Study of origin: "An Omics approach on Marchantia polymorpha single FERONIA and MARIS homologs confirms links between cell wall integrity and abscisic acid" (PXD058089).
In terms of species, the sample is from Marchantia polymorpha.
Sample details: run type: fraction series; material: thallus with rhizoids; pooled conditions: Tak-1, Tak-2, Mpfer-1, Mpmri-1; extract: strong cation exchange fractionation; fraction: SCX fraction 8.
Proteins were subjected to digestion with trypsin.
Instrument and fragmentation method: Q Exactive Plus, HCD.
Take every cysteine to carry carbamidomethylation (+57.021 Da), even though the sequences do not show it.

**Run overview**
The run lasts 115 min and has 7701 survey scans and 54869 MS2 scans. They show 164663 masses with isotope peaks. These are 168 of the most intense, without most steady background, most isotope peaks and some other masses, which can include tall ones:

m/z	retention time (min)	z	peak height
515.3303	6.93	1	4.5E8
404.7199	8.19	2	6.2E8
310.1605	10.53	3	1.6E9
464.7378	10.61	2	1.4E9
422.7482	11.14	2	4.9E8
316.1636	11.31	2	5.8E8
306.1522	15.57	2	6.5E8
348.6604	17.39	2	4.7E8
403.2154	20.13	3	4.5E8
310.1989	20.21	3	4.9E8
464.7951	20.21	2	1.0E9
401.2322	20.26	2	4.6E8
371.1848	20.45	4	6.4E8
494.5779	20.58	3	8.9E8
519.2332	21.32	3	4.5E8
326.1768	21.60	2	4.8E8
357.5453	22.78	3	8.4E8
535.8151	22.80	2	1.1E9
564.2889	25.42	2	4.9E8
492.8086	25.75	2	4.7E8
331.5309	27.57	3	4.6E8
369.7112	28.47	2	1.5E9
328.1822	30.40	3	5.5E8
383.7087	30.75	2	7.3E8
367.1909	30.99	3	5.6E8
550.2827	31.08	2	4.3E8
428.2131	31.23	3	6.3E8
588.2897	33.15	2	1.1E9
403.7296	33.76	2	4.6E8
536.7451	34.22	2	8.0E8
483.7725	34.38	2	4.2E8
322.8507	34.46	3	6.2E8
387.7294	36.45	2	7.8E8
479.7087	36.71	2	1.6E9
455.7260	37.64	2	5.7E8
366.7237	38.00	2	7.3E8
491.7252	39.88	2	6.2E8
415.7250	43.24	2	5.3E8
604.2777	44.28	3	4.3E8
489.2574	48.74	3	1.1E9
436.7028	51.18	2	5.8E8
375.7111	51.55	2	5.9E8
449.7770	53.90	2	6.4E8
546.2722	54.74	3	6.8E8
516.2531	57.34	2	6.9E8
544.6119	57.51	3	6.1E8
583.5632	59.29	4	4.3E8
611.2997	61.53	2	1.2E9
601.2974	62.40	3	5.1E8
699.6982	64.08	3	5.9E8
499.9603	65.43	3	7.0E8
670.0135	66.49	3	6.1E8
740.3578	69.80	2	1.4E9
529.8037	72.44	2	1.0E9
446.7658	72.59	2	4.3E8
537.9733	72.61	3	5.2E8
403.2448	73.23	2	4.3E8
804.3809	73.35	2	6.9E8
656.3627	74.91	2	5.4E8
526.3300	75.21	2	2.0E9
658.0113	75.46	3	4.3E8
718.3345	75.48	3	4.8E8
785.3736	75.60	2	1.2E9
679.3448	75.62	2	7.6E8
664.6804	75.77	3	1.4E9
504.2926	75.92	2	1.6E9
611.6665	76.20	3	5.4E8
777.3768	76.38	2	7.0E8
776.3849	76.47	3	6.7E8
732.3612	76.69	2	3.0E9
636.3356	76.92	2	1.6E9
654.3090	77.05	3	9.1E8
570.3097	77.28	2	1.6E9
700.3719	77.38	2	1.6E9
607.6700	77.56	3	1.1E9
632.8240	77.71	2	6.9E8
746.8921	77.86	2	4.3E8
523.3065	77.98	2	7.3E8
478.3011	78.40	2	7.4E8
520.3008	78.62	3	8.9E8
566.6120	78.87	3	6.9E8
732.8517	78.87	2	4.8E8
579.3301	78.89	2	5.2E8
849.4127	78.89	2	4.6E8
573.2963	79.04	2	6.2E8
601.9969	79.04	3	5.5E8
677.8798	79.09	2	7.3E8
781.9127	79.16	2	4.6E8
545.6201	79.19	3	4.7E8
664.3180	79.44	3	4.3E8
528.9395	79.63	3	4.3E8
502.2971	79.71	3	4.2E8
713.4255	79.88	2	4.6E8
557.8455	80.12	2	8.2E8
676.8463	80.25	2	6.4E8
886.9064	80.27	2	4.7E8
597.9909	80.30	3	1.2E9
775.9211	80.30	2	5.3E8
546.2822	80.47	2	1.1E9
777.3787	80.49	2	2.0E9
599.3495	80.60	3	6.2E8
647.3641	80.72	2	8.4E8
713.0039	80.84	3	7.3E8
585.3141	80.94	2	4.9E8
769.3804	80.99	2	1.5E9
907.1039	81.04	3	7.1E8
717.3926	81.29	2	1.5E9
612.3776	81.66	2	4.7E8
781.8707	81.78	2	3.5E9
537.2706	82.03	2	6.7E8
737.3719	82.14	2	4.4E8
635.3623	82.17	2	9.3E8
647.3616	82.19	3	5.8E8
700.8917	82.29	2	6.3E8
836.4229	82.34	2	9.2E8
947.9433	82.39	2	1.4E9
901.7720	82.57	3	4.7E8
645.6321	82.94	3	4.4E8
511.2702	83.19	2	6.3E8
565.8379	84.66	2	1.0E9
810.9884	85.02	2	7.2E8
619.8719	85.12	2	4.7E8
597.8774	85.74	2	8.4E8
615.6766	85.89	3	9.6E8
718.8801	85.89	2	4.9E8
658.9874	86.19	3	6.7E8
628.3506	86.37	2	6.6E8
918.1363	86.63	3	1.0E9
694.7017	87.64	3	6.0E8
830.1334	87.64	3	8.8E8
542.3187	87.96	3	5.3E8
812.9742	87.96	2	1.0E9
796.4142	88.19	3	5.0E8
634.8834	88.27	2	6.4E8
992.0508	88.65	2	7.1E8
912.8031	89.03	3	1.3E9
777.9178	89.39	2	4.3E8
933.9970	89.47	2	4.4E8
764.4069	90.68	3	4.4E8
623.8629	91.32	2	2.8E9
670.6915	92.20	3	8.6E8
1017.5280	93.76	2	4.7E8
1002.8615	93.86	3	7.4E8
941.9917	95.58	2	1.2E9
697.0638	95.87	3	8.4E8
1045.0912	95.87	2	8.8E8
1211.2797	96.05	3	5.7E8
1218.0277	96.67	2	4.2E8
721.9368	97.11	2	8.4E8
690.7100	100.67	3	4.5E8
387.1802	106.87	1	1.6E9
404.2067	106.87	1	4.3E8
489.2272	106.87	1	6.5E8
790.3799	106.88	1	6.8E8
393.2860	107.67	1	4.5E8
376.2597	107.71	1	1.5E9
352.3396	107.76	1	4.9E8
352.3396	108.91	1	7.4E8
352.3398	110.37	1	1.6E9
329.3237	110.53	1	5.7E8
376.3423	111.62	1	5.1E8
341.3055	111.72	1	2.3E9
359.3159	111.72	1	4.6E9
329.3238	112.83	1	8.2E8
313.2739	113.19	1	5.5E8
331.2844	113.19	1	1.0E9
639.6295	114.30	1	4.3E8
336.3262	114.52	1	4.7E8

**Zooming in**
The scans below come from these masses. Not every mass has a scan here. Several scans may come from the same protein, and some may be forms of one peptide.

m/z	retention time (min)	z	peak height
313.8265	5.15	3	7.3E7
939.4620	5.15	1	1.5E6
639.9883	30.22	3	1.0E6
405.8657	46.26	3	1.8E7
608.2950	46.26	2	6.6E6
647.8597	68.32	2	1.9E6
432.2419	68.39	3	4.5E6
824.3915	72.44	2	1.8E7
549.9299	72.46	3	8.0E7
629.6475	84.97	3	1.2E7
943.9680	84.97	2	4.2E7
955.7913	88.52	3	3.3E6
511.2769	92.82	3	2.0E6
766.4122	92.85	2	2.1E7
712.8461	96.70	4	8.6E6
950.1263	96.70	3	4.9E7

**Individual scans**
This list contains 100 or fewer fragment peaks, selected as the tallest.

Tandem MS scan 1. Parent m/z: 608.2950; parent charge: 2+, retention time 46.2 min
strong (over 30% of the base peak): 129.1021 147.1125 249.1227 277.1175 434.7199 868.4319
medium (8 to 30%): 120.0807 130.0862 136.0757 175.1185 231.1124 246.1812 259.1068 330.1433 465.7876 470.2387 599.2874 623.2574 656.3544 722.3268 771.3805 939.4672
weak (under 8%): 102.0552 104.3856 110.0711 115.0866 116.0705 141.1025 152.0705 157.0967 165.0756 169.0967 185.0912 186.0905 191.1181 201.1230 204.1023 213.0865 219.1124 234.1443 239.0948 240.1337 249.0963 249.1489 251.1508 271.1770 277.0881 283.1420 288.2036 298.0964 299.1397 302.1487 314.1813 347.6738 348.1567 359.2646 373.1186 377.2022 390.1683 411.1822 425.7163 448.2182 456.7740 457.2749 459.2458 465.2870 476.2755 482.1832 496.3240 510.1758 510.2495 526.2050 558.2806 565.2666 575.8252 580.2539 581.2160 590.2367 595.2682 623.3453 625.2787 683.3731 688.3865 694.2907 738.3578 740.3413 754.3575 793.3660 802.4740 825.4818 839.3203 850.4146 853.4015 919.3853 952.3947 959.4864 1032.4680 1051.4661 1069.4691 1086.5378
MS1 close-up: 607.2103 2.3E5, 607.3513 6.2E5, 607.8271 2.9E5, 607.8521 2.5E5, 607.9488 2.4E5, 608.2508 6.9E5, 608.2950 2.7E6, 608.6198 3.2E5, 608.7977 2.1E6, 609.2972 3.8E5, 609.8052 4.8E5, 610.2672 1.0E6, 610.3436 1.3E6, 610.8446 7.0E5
What it could be:
1) EFAPDCHLVK, confident
Source protein: NAD-dependent epimerase/dehydratase domain-containing protein (AXG93_1757s1090, A0A176WNV3)
Annotation:
mz,ion
147.1125,y1
246.1812,y2
359.2646,y3
496.3240,y4
656.3544,y5
771.3805,y6
868.4319,y7
434.7199,y7^2+
939.4672,y8
470.2387,y8^2+
1086.5378,y9
277.1175,b2
348.1567,b3
1069.4691,b9
129.1021,y1-H2O
130.0862,y1-NH3
754.3575,y6-NH3
850.4146,y7-H2O
425.7163,y7-H2O^2+
259.1068,b2-H2O
330.1433,b3-H2O
839.3203,b7-H2O
952.3947,b8-H2O
1051.4661,b9-H2O
102.0552,a1
249.1227,a2
599.2874,p-H2O^2+
141.1025,int(AP-CO)
169.0967,int(AP)
185.0912,int(PD-CO)
191.1181,int(FA-CO)
213.0865,int(PD)
219.1124,int(FA)
251.1508,int(HL)
298.0964,int(CH)
373.1186,int(PDC)
411.1822,int(CHL)
510.1758,int(PDCH)
510.2495,int(CHLV)
526.2050,int(DCHL)
623.2574,int(PDCHL)
722.3268,int(PDCHLV)
110.0711,Imm-H
120.0807,Imm-F

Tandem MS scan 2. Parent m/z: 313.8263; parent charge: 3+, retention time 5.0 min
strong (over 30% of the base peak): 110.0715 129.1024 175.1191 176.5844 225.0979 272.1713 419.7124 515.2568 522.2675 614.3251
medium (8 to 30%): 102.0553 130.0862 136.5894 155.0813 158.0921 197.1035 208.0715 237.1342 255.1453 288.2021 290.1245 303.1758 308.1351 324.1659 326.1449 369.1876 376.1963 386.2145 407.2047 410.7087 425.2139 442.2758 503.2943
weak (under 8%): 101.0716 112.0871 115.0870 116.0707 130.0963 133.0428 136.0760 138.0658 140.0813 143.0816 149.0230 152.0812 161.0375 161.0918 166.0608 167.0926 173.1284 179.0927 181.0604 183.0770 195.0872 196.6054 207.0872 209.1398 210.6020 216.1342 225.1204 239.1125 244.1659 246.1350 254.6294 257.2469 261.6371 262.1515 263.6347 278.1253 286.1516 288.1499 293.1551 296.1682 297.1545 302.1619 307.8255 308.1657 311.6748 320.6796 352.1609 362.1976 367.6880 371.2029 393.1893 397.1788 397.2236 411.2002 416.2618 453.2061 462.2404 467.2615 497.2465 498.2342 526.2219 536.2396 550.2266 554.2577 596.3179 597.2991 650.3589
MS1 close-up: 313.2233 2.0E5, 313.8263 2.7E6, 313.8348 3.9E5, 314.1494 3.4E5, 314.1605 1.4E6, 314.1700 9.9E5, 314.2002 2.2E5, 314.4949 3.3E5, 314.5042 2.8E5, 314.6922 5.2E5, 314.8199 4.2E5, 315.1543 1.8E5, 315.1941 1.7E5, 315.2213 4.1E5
What it could be:
1) TSHVENPR, confident
Source protein: NAD-dependent epimerase/dehydratase domain-containing protein (AXG93_1757s1090, A0A176WNV3)
Annotation:
mz,ion
175.1191,y1
272.1713,y2
136.5894,y2^2+
386.2145,y3
515.2568,y4
614.3251,y5
376.1963,y6^2+
419.7124,y7^2+
326.1449,b3
425.2139,b4
554.2577,b5
158.0921,y1-NH3
255.1453,y2-NH3
369.1876,y3-NH3
497.2465,y4-H2O
498.2342,y4-NH3
596.3179,y5-H2O
597.2991,y5-NH3
410.7087,y7-H2O^2+
411.2002,y7-NH3^2+
308.1351,b3-H2O
407.2047,b4-H2O
161.0918,a2
307.8255,p-H2O^3+
197.1035,int(SH-CO)
207.0872,int(SH-H2O)
209.1398,int(HV-CO)
225.0979,int(SH)
237.1342,int(HV)
324.1659,int(SHV)
453.2061,int(SHVE)
102.0553,Imm-E
110.0715,Imm-H
112.0871,Imm-R-NH3

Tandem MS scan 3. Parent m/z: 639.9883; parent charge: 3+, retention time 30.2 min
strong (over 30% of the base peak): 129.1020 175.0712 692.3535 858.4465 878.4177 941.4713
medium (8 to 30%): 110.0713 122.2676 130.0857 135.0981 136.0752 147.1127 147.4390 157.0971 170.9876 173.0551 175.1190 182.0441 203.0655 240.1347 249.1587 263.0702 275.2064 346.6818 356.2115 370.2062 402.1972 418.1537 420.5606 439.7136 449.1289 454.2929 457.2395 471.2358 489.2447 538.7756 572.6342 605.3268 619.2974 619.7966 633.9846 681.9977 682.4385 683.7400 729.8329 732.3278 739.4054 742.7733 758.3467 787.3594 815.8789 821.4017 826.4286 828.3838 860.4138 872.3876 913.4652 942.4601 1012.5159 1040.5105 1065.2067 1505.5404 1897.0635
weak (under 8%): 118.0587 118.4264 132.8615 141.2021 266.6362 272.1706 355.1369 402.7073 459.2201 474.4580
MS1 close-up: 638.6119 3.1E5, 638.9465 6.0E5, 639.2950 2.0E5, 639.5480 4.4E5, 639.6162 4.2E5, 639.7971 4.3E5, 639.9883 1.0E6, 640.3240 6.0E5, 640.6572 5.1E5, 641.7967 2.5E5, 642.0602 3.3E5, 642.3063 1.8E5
What it could be:
1) DSPTRPSSLVGESGGSEKK, confident
Source protein: NAD-dependent epimerase/dehydratase domain-containing protein (AXG93_1757s1090, A0A176WNV3)
Annotation:
mz,ion
147.1127,y1
275.2064,y2
605.3268,y6
692.3535,y7
346.6818,y7^2+
821.4017,y8
878.4177,y9
439.7136,y9^2+
489.2447,y10^2+
858.4465,y17^2+
572.6342,y17^3+
203.0655,b2
828.3838,b8
941.4713,b9
471.2358,b9^2+
129.1020,y1-H2O
130.0857,y1-NH3
402.1972,y8-H2O^2+
860.4138,y9-H2O
175.0712,a2
913.4652,a9
633.9846,p-H2O^3+
157.0971,int(VG)

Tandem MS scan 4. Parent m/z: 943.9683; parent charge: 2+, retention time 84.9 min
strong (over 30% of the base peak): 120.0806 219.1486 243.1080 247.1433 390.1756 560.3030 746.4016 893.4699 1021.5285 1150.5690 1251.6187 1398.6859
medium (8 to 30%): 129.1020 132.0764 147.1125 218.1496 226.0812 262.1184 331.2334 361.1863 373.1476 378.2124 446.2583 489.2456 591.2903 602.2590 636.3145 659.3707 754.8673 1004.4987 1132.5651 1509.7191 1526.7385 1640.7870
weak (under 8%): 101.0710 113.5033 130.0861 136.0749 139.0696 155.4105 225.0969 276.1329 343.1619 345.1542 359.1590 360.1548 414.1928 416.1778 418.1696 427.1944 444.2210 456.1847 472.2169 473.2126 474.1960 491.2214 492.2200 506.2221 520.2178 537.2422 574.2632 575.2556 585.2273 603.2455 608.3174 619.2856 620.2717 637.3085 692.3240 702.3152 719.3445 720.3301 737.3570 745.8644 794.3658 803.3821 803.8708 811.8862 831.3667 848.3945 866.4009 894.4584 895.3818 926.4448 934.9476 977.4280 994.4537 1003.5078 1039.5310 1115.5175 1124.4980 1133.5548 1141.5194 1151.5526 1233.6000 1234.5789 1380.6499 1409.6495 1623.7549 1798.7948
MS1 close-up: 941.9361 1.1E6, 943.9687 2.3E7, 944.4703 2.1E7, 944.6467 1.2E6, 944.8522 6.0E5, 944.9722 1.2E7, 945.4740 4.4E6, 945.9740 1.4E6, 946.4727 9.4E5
What it could be:
1) VFNQFTEQFSVNDLAK, confident
Source protein: NAD-dependent epimerase/dehydratase domain-containing protein (AXG93_1757s1090, A0A176WNV3)
Annotation:
mz,ion
147.1125,y1
218.1496,y2
331.2334,y3
446.2583,y4
560.3030,y5
659.3707,y6
746.4016,y7
893.4699,y8
1021.5285,y9
1150.5690,y10
1251.6187,y11
1398.6859,y12
1526.7385,y13
1640.7870,y14
247.1433,b2
361.1863,b3
489.2456,b4
636.3145,b5
737.3570,b6
866.4009,b7
994.4537,b8
1141.5194,b9
129.1020,y1-H2O
130.0861,y1-NH3
1004.4987,y9-NH3
1132.5651,y10-H2O
1233.6000,y11-H2O
1509.7191,y13-NH3
754.8673,y13-H2O^2+
1623.7549,y14-NH3
811.8862,y14-H2O^2+
472.2169,b4-NH3
619.2856,b5-NH3
719.3445,b6-H2O
720.3301,b6-NH3
848.3945,b7-H2O
977.4280,b8-NH3
1124.4980,b9-NH3
219.1486,a2
608.3174,a5
243.1080,int(NQ)
262.1184,int(FN)
276.1329,int(QF)
343.1619,int(NDL)
390.1756,int(FNQ)
416.1778,int(SVND)
491.2214,int(NQFT)
506.2221,int(QFTE)
537.2422,int(FNQF)
101.0710,Imm-Q
120.0806,Imm-F

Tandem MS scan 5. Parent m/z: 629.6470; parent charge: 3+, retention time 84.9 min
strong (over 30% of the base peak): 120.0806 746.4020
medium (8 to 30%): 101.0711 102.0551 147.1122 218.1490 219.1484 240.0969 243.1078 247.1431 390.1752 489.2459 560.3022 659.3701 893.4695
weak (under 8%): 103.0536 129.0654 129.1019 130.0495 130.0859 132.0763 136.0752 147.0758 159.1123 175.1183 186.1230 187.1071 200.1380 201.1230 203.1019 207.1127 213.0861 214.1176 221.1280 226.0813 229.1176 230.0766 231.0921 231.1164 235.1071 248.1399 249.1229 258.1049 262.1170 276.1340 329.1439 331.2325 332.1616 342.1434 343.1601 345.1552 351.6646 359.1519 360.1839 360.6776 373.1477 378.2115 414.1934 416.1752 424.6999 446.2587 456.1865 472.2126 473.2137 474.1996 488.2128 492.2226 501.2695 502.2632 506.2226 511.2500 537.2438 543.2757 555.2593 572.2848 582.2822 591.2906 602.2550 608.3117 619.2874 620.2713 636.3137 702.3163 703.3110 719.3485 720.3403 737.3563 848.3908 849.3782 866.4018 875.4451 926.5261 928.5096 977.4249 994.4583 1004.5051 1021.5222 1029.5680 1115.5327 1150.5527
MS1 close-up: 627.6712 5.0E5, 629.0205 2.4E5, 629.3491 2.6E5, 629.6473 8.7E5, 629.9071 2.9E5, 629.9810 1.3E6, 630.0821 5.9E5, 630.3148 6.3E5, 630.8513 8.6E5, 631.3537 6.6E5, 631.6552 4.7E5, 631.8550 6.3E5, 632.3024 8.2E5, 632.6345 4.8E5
The same neutral mass as scan 4, in a different charge state and at about the same time. The peaks in common include that scan's y2, y3, y4, y5, y6, y7, y8 and y9.
What it could be:
1) VFNQFTEQFSVNDLAK, confident
Source protein: NAD-dependent epimerase/dehydratase domain-containing protein (AXG93_1757s1090, A0A176WNV3)
Annotation:
mz,ion
147.1122,y1
218.1490,y2
331.2325,y3
446.2587,y4
560.3022,y5
659.3701,y6
746.4020,y7
893.4695,y8
1021.5222,y9
247.1431,b2
489.2459,b4
636.3137,b5
737.3563,b6
866.4018,b7
994.4583,b8
129.1019,y1-H2O
130.0859,y1-NH3
200.1380,y2-H2O
201.1230,y2-NH3
543.2757,y5-NH3
1004.5051,y9-NH3
502.2632,y9-H2O^2+
472.2126,b4-NH3
619.2874,b5-NH3
719.3485,b6-H2O
848.3908,b7-H2O
849.3782,b7-NH3
977.4249,b8-NH3
219.1484,a2
159.1123,int(SV-CO)
186.1230,int(VN-CO)
187.1071,int(SV)
207.1127,int(FS-CO)
214.1176,int(VN)
221.1280,int(FT-CO)
229.1176,int(DL)
230.0766,int(ND)
235.1071,int(FS)
240.0969,int(EQ-H2O)
243.1078,int(NQ)
248.1399,int(QF-CO)
249.1229,int(FT)
258.1049,int(EQ)
262.1170,int(FN)
276.1340,int(QF)
329.1439,int(VND)
343.1601,int(NDL)
359.1519,int(TEQ)
390.1752,int(FNQ)
414.1934,int(NDLA)
416.1752,int(SVND)
506.2226,int(QFTE)
537.2438,int(FNQF)
101.0711,Imm-Q
102.0551,Imm-E
120.0806,Imm-F

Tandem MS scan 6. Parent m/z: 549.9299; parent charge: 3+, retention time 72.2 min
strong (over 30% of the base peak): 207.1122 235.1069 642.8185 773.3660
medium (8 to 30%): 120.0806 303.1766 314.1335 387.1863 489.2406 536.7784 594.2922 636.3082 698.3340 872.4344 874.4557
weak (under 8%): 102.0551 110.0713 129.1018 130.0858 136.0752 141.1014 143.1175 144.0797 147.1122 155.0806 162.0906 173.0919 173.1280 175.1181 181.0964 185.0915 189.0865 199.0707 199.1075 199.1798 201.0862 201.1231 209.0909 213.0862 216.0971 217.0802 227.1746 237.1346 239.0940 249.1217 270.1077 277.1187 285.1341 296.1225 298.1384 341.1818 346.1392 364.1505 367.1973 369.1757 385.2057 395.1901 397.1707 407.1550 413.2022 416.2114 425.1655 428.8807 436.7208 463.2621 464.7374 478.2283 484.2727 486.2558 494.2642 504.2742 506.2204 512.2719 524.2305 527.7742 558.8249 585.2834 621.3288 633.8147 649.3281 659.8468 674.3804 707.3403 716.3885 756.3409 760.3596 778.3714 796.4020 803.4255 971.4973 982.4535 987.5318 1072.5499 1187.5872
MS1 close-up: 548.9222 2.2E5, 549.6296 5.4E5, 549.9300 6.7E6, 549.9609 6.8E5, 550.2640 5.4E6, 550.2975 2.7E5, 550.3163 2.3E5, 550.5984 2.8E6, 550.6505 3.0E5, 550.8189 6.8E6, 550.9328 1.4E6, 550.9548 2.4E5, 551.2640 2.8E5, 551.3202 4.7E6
What it could be:
1) SFEPDTVVHFGEQR, confident
Source protein: NAD-dependent epimerase/dehydratase domain-containing protein (AXG93_1757s1090, A0A176WNV3)
Annotation:
mz,ion
175.1181,y1
303.1766,y2
489.2406,y4
636.3082,y5
773.3660,y6
387.1863,y6^2+
872.4344,y7
436.7208,y7^2+
971.4973,y8
486.2558,y8^2+
1072.5499,y9
536.7784,y9^2+
1187.5872,y10
594.2922,y10^2+
642.8185,y11^2+
428.8807,y11^3+
707.3403,y12^2+
235.1069,b2
364.1505,b3
756.3409,y6-NH3
527.7742,y9-H2O^2+
585.2834,y10-H2O^2+
633.8147,y11-H2O^2+
698.3340,y12-H2O^2+
346.1392,b3-H2O
207.1122,a2
173.1280,int(TV-CO)
185.0915,int(PD-CO)
189.0865,int(DT-CO)
199.0707,int(DT-H2O)
201.1231,int(TV)
213.0862,int(PD)
217.0802,int(DT)
237.1346,int(VH)
249.1217,int(FE-CO)
277.1187,int(FE)
285.1341,int(HF)
296.1225,int(PDT-H2O)
314.1335,int(PDT)
413.2022,int(PDTV)
512.2719,int(PDTVV)
649.3281,int(PDTVVH)
102.0551,Imm-E
110.0713,Imm-H
120.0806,Imm-F

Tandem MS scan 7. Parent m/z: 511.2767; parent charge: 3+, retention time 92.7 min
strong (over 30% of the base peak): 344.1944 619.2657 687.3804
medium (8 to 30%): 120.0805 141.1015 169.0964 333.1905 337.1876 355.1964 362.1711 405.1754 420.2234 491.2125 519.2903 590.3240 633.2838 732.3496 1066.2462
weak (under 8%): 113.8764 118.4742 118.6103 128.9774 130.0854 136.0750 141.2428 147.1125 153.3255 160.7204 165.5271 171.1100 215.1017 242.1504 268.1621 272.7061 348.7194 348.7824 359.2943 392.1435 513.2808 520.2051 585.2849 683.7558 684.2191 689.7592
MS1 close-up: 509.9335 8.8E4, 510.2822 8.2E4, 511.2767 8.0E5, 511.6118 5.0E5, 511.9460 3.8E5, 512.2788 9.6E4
What it could be:
1) VDFEQILPAVSWK, confident
Source protein: NAD-dependent epimerase/dehydratase domain-containing protein (AXG93_1757s1090, A0A176WNV3)
Annotation:
mz,ion
147.1125,y1
333.1905,y2
420.2234,y3
519.2903,y4
590.3240,y5
687.3804,y6
344.1944,y6^2+
215.1017,b2
362.1711,b3
491.2125,b4
619.2657,b5
732.3496,b6
130.0854,y1-NH3
141.1015,int(PA-CO)
169.0964,int(PA)
242.1504,int(QI)
268.1621,int(PAV)
355.1964,int(PAVS)
392.1435,int(DFE)
405.1754,int(FEQ)
520.2051,int(DFEQ)
120.0805,Imm-F

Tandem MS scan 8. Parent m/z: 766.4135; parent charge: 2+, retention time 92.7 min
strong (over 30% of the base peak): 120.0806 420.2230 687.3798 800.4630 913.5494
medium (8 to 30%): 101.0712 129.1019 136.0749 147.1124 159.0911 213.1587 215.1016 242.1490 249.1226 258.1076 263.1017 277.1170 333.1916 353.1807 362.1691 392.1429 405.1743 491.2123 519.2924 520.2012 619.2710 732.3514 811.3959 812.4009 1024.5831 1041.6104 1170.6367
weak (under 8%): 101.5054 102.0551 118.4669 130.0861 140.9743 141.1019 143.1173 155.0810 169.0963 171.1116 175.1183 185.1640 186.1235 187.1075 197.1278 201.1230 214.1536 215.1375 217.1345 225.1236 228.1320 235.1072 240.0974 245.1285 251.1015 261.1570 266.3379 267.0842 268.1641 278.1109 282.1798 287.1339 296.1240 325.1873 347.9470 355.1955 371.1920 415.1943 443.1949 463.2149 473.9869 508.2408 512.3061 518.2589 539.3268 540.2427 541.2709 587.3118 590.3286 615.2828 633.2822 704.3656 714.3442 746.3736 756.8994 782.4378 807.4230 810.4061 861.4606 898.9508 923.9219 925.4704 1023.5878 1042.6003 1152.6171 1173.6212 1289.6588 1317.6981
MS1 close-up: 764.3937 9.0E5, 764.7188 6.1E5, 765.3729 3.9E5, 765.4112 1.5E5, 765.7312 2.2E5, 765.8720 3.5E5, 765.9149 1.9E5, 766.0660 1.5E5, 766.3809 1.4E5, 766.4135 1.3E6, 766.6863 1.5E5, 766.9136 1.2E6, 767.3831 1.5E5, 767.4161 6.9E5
Same neutral mass as scan 7, in a different charge state and at about the same time. Shared peaks include scan 7's b5, b6, y1, y2, y3, y4, y5 and y6.
What it could be:
1) VDFEQILPAVSWK, confident
Source protein: NAD-dependent epimerase/dehydratase domain-containing protein (AXG93_1757s1090, A0A176WNV3)
Annotation:
mz,ion
147.1124,y1
333.1916,y2
420.2230,y3
519.2924,y4
590.3286,y5
687.3798,y6
800.4630,y7
913.5494,y8
1041.6104,y9
1170.6367,y10
215.1016,b2
362.1691,b3
491.2123,b4
619.2710,b5
732.3514,b6
129.1019,y1-H2O
130.0861,y1-NH3
1023.5878,y9-H2O
1024.5831,y9-NH3
512.3061,y9-H2O^2+
714.3442,b6-H2O
925.4704,b8-NH3
187.1075,a2
463.2149,a4
141.1019,int(PA-CO)
143.1173,int(AV-CO)
169.0963,int(PA)
171.1116,int(AV)
214.1536,int(QI-CO)
235.1072,int(DF-CO)
240.0974,int(EQ-H2O)
242.1490,int(QI)
249.1226,int(FE-CO)
258.1076,int(EQ)
263.1017,int(DF)
268.1641,int(PAV)
277.1170,int(FE)
282.1798,int(LPA)
353.1807,int(EQI-H2O)
355.1955,int(PAVS)
371.1920,int(EQI)
392.1429,int(DFE)
405.1743,int(FEQ)
518.2589,int(FEQI)
520.2012,int(DFEQ)
101.0712,Imm-Q
102.0551,Imm-E
120.0806,Imm-F
159.0911,Imm-W

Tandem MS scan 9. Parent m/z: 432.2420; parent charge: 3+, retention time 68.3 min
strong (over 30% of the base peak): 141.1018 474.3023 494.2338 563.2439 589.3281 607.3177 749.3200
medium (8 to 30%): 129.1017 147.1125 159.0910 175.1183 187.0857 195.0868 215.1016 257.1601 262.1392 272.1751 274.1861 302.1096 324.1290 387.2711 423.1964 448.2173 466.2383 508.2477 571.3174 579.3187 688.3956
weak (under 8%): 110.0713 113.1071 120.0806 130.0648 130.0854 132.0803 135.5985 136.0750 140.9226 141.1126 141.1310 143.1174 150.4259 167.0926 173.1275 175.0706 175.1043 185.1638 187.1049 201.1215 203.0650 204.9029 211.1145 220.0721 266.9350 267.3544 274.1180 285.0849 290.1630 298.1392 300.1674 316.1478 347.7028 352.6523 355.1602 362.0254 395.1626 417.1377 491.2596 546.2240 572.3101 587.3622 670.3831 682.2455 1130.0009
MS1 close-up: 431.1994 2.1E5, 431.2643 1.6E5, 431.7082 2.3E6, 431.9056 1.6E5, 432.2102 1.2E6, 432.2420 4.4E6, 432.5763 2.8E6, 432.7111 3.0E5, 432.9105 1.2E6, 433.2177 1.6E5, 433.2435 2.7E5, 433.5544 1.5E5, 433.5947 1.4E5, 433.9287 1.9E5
What it could be:
1) GHEVAIVDSLVR, confident
Source protein: NAD-dependent epimerase/dehydratase domain-containing protein (AXG93_1757s1090, A0A176WNV3)
Annotation:
mz,ion
175.1183,y1
274.1861,y2
387.2711,y3
474.3023,y4
589.3281,y5
688.3956,y6
195.0868,b2
324.1290,b3
423.1964,b4
494.2338,b5
607.3177,b6
257.1601,y2-NH3
571.3174,y5-H2O
670.3831,y6-H2O
167.0926,a2
466.2383,a5
579.3187,a6
173.1275,int(SL-CO)
175.0706,int(DS-CO)
187.1049,int(VD-CO)
201.1215,int(SL)
203.0650,int(DS)
215.1016,int(VD)
298.1392,int(DSL-H2O)
316.1478,int(DSL)
110.0713,Imm-H

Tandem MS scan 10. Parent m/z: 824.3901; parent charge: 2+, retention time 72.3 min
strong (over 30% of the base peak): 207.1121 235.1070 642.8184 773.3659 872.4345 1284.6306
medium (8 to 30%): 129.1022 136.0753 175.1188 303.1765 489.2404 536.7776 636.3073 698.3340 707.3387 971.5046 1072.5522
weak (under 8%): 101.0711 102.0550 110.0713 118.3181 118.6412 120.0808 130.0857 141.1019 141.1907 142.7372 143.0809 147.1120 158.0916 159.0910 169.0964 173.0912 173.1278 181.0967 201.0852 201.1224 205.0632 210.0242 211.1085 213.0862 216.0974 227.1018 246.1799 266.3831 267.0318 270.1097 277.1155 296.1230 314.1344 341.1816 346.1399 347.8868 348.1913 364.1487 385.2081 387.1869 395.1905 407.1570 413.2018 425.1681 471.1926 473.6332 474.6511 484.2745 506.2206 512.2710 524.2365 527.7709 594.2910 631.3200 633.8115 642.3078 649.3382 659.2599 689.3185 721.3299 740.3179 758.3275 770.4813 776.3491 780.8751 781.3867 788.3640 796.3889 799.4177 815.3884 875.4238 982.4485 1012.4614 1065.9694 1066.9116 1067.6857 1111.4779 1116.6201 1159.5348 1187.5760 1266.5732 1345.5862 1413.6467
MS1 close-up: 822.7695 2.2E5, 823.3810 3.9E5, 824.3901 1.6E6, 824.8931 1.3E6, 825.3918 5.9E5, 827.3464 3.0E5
Same neutral mass as scan 6, at another charge and at about the same time. Shared peaks include that scan's y7, y8, y9, y9^2+, y10, y10^2+, y11^2+ and y12^2+.
What it could be:
1) SFEPDTVVHFGEQR, confident
Source protein: NAD-dependent epimerase/dehydratase domain-containing protein (AXG93_1757s1090, A0A176WNV3)
Annotation:
mz,ion
175.1188,y1
303.1765,y2
489.2404,y4
636.3073,y5
773.3659,y6
872.4345,y7
971.5046,y8
1072.5522,y9
536.7776,y9^2+
1187.5760,y10
594.2910,y10^2+
1284.6306,y11
642.8184,y11^2+
707.3387,y12^2+
780.8751,y13^2+
235.1070,b2
364.1487,b3
776.3491,b7
1012.4614,b9
1159.5348,b10
158.0916,y1-NH3
527.7709,y9-H2O^2+
633.8115,y11-H2O^2+
698.3340,y12-H2O^2+
346.1399,b3-H2O
659.2599,b6-H2O
758.3275,b7-H2O
207.1121,a2
815.3884,p-H2O^2+
173.1278,int(TV-CO)
201.1224,int(TV)
213.0862,int(PD)
227.1018,int(EP)
277.1155,int(FE)
296.1230,int(PDT-H2O)
314.1344,int(PDT)
413.2018,int(PDTV)
512.2710,int(PDTVV)
101.0711,Imm-Q
102.0550,Imm-E
110.0713,Imm-H
120.0808,Imm-F

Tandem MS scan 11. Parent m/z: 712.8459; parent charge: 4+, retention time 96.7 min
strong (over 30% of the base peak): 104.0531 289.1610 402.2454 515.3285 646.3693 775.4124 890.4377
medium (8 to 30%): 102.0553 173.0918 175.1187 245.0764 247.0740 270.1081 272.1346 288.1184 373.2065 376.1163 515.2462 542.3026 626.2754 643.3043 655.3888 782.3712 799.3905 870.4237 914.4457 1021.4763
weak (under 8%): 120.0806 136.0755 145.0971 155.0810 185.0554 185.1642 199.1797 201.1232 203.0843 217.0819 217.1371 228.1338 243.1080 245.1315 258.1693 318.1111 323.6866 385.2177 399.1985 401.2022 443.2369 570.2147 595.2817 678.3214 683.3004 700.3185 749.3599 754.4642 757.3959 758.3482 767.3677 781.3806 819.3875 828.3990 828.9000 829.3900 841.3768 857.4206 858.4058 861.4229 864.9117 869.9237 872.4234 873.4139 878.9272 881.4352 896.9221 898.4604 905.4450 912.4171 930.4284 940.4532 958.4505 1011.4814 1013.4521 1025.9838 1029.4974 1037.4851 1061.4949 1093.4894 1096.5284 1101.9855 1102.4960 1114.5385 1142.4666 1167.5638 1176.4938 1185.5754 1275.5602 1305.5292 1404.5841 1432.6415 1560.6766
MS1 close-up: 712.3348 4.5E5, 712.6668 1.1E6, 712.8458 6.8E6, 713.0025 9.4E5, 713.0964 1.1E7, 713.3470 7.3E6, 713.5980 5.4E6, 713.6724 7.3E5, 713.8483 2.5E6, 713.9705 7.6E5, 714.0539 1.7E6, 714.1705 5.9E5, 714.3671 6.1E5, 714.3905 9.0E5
What it could be:
1) ATDLNQGVVYGVHTAETAMDEMLINR, confident
Source protein: NAD-dependent epimerase/dehydratase domain-containing protein (AXG93_1757s1090, A0A176WNV3)
Annotation:
mz,ion
175.1187,y1
289.1610,y2
402.2454,y3
515.3285,y4
258.1693,y4^2+
646.3693,y5
323.6866,y5^2+
775.4124,y6
890.4377,y7
1021.4763,y8
1167.5638,y21^2+
173.0918,b2
288.1184,b3
401.2022,b4
515.2462,b5
643.3043,b6
700.3185,b7
799.3905,b8
898.4604,b9
828.3990,b16^2+
878.9272,b17^2+
914.4457,b18^2+
1037.4851,b20^2+
272.1346,y2-NH3
385.2177,y3-NH3
757.3959,y6-H2O
872.4234,y7-H2O
873.4139,y7-NH3
155.0810,b2-H2O
270.1081,b3-H2O
626.2754,b6-NH3
683.3004,b7-NH3
781.3806,b8-H2O
782.3712,b8-NH3
881.4352,b9-NH3
869.9237,b17-H2O^2+
905.4450,b18-H2O^2+
1093.4894,b21-NH3^2+
145.0971,a2
373.2065,a4
203.0843,int(AM)
217.0819,int(TD)
217.1371,int(ML-CO)
228.1338,int(LN)
243.1080,int(NQ)
245.0764,int(DE)
245.1315,int(ML)
247.0740,int(MD)
318.1111,int(AMD)
376.1163,int(MDE)
399.1985,int(NQGV)
102.0553,Imm-E
104.0531,Imm-M
136.0755,Imm-Y
828.9000,b16^2+ isotope
870.4237,b17-H2O^2+ isotope

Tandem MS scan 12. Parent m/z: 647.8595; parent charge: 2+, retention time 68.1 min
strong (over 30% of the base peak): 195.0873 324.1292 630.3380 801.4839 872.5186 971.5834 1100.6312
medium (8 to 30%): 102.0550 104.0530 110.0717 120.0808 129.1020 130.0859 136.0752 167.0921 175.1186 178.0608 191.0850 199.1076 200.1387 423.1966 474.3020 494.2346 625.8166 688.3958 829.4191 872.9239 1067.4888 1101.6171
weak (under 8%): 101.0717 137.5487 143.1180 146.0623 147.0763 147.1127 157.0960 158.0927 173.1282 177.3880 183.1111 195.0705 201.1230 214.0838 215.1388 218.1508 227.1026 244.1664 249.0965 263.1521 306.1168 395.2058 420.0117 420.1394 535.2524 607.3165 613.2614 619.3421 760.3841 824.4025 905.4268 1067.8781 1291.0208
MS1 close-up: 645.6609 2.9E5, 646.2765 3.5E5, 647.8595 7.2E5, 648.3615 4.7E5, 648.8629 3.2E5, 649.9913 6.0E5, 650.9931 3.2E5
The same neutral mass as scan 9, in a different charge state and at about the same time. Shared peaks include scan 9's b2, b3, b4, b5, b6, y1, y4 and y6.
What it could be:
1) GHEVAIVDSLVR, confident
Source protein: NAD-dependent epimerase/dehydratase domain-containing protein (AXG93_1757s1090, A0A176WNV3)
Annotation:
mz,ion
175.1186,y1
474.3020,y4
688.3958,y6
801.4839,y7
872.5186,y8
971.5834,y9
1100.6312,y10
619.3421,y11^2+
195.0873,b2
324.1292,b3
423.1966,b4
494.2346,b5
607.3165,b6
158.0927,y1-NH3
306.1168,b3-H2O
167.0921,a2
395.2058,a4
173.1282,int(SL-CO)
183.1111,int(SL-H2O)
201.1230,int(SL)
102.0550,Imm-E
110.0717,Imm-H

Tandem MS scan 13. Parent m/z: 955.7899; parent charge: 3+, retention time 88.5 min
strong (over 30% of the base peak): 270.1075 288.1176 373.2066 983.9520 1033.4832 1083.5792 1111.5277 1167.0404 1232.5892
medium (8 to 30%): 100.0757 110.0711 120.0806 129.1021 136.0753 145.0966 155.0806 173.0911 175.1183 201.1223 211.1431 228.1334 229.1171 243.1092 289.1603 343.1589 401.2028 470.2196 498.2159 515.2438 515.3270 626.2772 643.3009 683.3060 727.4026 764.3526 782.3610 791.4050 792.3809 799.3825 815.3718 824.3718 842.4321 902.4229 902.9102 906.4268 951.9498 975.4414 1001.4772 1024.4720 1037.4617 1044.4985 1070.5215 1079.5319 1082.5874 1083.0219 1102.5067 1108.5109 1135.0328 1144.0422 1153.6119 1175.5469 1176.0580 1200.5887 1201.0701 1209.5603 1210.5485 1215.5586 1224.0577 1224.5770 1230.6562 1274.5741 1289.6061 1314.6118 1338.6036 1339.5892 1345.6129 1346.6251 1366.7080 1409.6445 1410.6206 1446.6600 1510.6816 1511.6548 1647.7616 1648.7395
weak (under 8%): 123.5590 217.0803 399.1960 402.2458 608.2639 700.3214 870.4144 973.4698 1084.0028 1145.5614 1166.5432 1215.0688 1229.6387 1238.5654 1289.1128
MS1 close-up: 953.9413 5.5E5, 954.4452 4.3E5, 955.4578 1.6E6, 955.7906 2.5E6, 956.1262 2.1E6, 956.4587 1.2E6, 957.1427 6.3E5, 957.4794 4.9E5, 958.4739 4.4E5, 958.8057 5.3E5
What it could be:
1) ATDLNQGVVYGVHTAETAMDEM[+15.9949]LINR with an M+1 precursor, confident
Source protein: NAD-dependent epimerase/dehydratase domain-containing protein (AXG93_1757s1090, A0A176WNV3)
Annotation:
mz,ion
175.1183,y1
289.1603,y2
402.2458,y3
515.3270,y4
791.4050,y6
906.4268,y7
1037.4617,y8
1108.5109,y9
1209.5603,y10
1338.6036,y11
1409.6445,y12
1510.6816,y13
1647.7616,y14
824.3718,y14^2+
902.4229,y16^2+
983.9520,y17^2+
1033.4832,y18^2+
1083.0219,y19^2+
1111.5277,y20^2+
1175.5469,y21^2+
1232.5892,y22^2+
1289.1128,y23^2+
1346.6251,y24^2+
173.0911,b2
288.1176,b3
401.2028,b4
515.2438,b5
643.3009,b6
700.3214,b7
799.3825,b8
1345.6129,b25^2+
727.4026,y6-CH4SO
842.4321,y7-CH4SO
973.4698,y8-CH4SO
1145.5614,y10-CH4SO
815.3718,y14-H2O^2+
951.9498,y17-CH4SO^2+
975.4414,y17-NH3^2+
1001.4772,y18-CH4SO^2+
1024.4720,y18-H2O^2+
1079.5319,y20-CH4SO^2+
1102.5067,y20-H2O^2+
1166.5432,y21-H2O^2+
1167.0404,y21-NH3^2+
1224.0577,y22-NH3^2+
155.0806,b2-H2O
270.1075,b3-H2O
498.2159,b5-NH3
626.2772,b6-NH3
683.3060,b7-NH3
782.3610,b8-NH3
1044.4985,b10-NH3
1200.5887,b12-NH3
870.4144,b17-NH3^2+
145.0966,a2
373.2066,a4
201.1223,int(DL-CO)
217.0803,int(TD)
228.1334,int(LN)
229.1171,int(DL)
243.1092,int(NQ)
343.1589,int(DLN)
399.1960,int(NQGV)
110.0711,Imm-H
136.0753,Imm-Y
1176.0580,y21^2+ isotope
1289.6061,y23^2+ isotope

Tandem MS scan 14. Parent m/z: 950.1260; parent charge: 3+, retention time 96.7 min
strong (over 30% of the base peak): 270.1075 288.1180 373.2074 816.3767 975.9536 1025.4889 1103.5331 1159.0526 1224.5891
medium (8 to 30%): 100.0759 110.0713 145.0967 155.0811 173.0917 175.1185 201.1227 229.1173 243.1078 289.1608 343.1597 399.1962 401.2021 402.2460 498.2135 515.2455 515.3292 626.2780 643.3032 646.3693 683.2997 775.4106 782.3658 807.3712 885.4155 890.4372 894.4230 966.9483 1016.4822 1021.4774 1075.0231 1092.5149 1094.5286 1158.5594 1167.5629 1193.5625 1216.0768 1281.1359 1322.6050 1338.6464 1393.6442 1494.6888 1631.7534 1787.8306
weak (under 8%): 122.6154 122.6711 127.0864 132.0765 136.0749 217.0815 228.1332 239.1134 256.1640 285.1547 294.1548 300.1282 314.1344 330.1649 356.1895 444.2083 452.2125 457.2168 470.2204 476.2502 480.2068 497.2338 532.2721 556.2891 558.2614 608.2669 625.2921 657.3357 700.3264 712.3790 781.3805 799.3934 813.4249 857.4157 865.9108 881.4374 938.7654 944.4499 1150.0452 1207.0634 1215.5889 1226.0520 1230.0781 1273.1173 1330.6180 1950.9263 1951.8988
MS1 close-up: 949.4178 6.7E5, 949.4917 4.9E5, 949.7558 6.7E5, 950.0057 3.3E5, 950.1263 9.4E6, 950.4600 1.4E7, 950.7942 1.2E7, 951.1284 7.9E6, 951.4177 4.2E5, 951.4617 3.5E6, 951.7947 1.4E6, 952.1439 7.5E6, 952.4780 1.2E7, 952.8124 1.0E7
The same neutral mass as scan 11, in a different charge state and at about the same time. Recurring here: that scan's y2, y3, y4, y5, y6, y7, y8 and y21^2+.
What it could be:
1) ATDLNQGVVYGVHTAETAMDEMLINR, confident
Source protein: NAD-dependent epimerase/dehydratase domain-containing protein (AXG93_1757s1090, A0A176WNV3)
Annotation:
mz,ion
175.1185,y1
289.1608,y2
402.2460,y3
515.3292,y4
646.3693,y5
775.4106,y6
890.4372,y7
1021.4774,y8
1092.5149,y9
1193.5625,y10
1322.6050,y11
1393.6442,y12
1494.6888,y13
1631.7534,y14
816.3767,y14^2+
865.9108,y15^2+
1787.8306,y16
894.4230,y16^2+
975.9536,y17^2+
1025.4889,y18^2+
1075.0231,y19^2+
1103.5331,y20^2+
1167.5629,y21^2+
1224.5891,y22^2+
1281.1359,y23^2+
1338.6464,y24^2+
173.0917,b2
288.1180,b3
401.2021,b4
515.2455,b5
643.3032,b6
700.3264,b7
799.3934,b8
807.3712,y14-H2O^2+
885.4155,y16-H2O^2+
966.9483,y17-H2O^2+
1016.4822,y18-H2O^2+
1094.5286,y20-H2O^2+
1158.5594,y21-H2O^2+
1159.0526,y21-NH3^2+
1215.5889,y22-H2O^2+
1216.0768,y22-NH3^2+
155.0811,b2-H2O
270.1075,b3-H2O
497.2338,b5-H2O
498.2135,b5-NH3
625.2921,b6-H2O
626.2780,b6-NH3
683.2997,b7-NH3
781.3805,b8-H2O
782.3658,b8-NH3
881.4374,b9-NH3
145.0967,a2
373.2074,a4
944.4499,p-NH3^3+
201.1227,int(DL-CO)
217.0815,int(TD)
228.1332,int(LN)
229.1173,int(DL)
239.1134,int(HT)
243.1078,int(NQ)
256.1640,int(GVV)
285.1547,int(QGV)
294.1548,int(GVH)
300.1282,int(NQG)
330.1649,int(TDL)
343.1597,int(DLN)
356.1895,int(LNQ)
399.1962,int(NQGV)
444.2083,int(TDLN)
457.2168,int(YGVH)
110.0713,Imm-H
136.0749,Imm-Y

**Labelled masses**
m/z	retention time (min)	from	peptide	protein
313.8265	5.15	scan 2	TSHVENPR	NAD-dependent epimerase/dehydratase domain-containing protein (A0A176WNV3)
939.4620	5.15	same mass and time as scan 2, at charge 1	TSHVENPR	NAD-dependent epimerase/dehydratase domain-containing protein (A0A176WNV3)
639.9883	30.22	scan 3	DSPTRPSSLVGESGGSEKK	NAD-dependent epimerase/dehydratase domain-containing protein (A0A176WNV3)
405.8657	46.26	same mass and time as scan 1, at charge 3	EFAPDCHLVK	NAD-dependent epimerase/dehydratase domain-containing protein (A0A176WNV3)
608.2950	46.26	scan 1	EFAPDCHLVK	NAD-dependent epimerase/dehydratase domain-containing protein (A0A176WNV3)
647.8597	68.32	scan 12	GHEVAIVDSLVR	NAD-dependent epimerase/dehydratase domain-containing protein (A0A176WNV3)
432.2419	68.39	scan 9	GHEVAIVDSLVR	NAD-dependent epimerase/dehydratase domain-containing protein (A0A176WNV3)
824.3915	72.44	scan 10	SFEPDTVVHFGEQR	NAD-dependent epimerase/dehydratase domain-containing protein (A0A176WNV3)
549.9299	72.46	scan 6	SFEPDTVVHFGEQR	NAD-dependent epimerase/dehydratase domain-containing protein (A0A176WNV3)
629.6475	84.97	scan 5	VFNQFTEQFSVNDLAK	NAD-dependent epimerase/dehydratase domain-containing protein (A0A176WNV3)
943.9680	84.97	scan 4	VFNQFTEQFSVNDLAK	NAD-dependent epimerase/dehydratase domain-containing protein (A0A176WNV3)
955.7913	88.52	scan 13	ATDLNQGVVYGVHTAETAMDEM[+15.9949]LINR with an M+1 precursor	NAD-dependent epimerase/dehydratase domain-containing protein (A0A176WNV3)
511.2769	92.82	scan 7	VDFEQILPAVSWK	NAD-dependent epimerase/dehydratase domain-containing protein (A0A176WNV3)
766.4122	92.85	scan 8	VDFEQILPAVSWK	NAD-dependent epimerase/dehydratase domain-containing protein (A0A176WNV3)
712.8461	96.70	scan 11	ATDLNQGVVYGVHTAETAMDEMLINR	NAD-dependent epimerase/dehydratase domain-containing protein (A0A176WNV3)
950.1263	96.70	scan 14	ATDLNQGVVYGVHTAETAMDEMLINR	NAD-dependent epimerase/dehydratase domain-containing protein (A0A176WNV3)

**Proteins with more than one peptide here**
- Scans 1, 2, 3, 4, 5, 6, 7, 8, 9, 10, 11, 12, 13 and 14: 8 peptides of NAD-dependent epimerase/dehydratase domain-containing protein (AXG93_1757s1090, A0A176WNV3). These scans cover residues 78-96, 119-130, 182-195, 227-236, 298-323, 384-399, 414-421 and 465-477 of its 491 residues.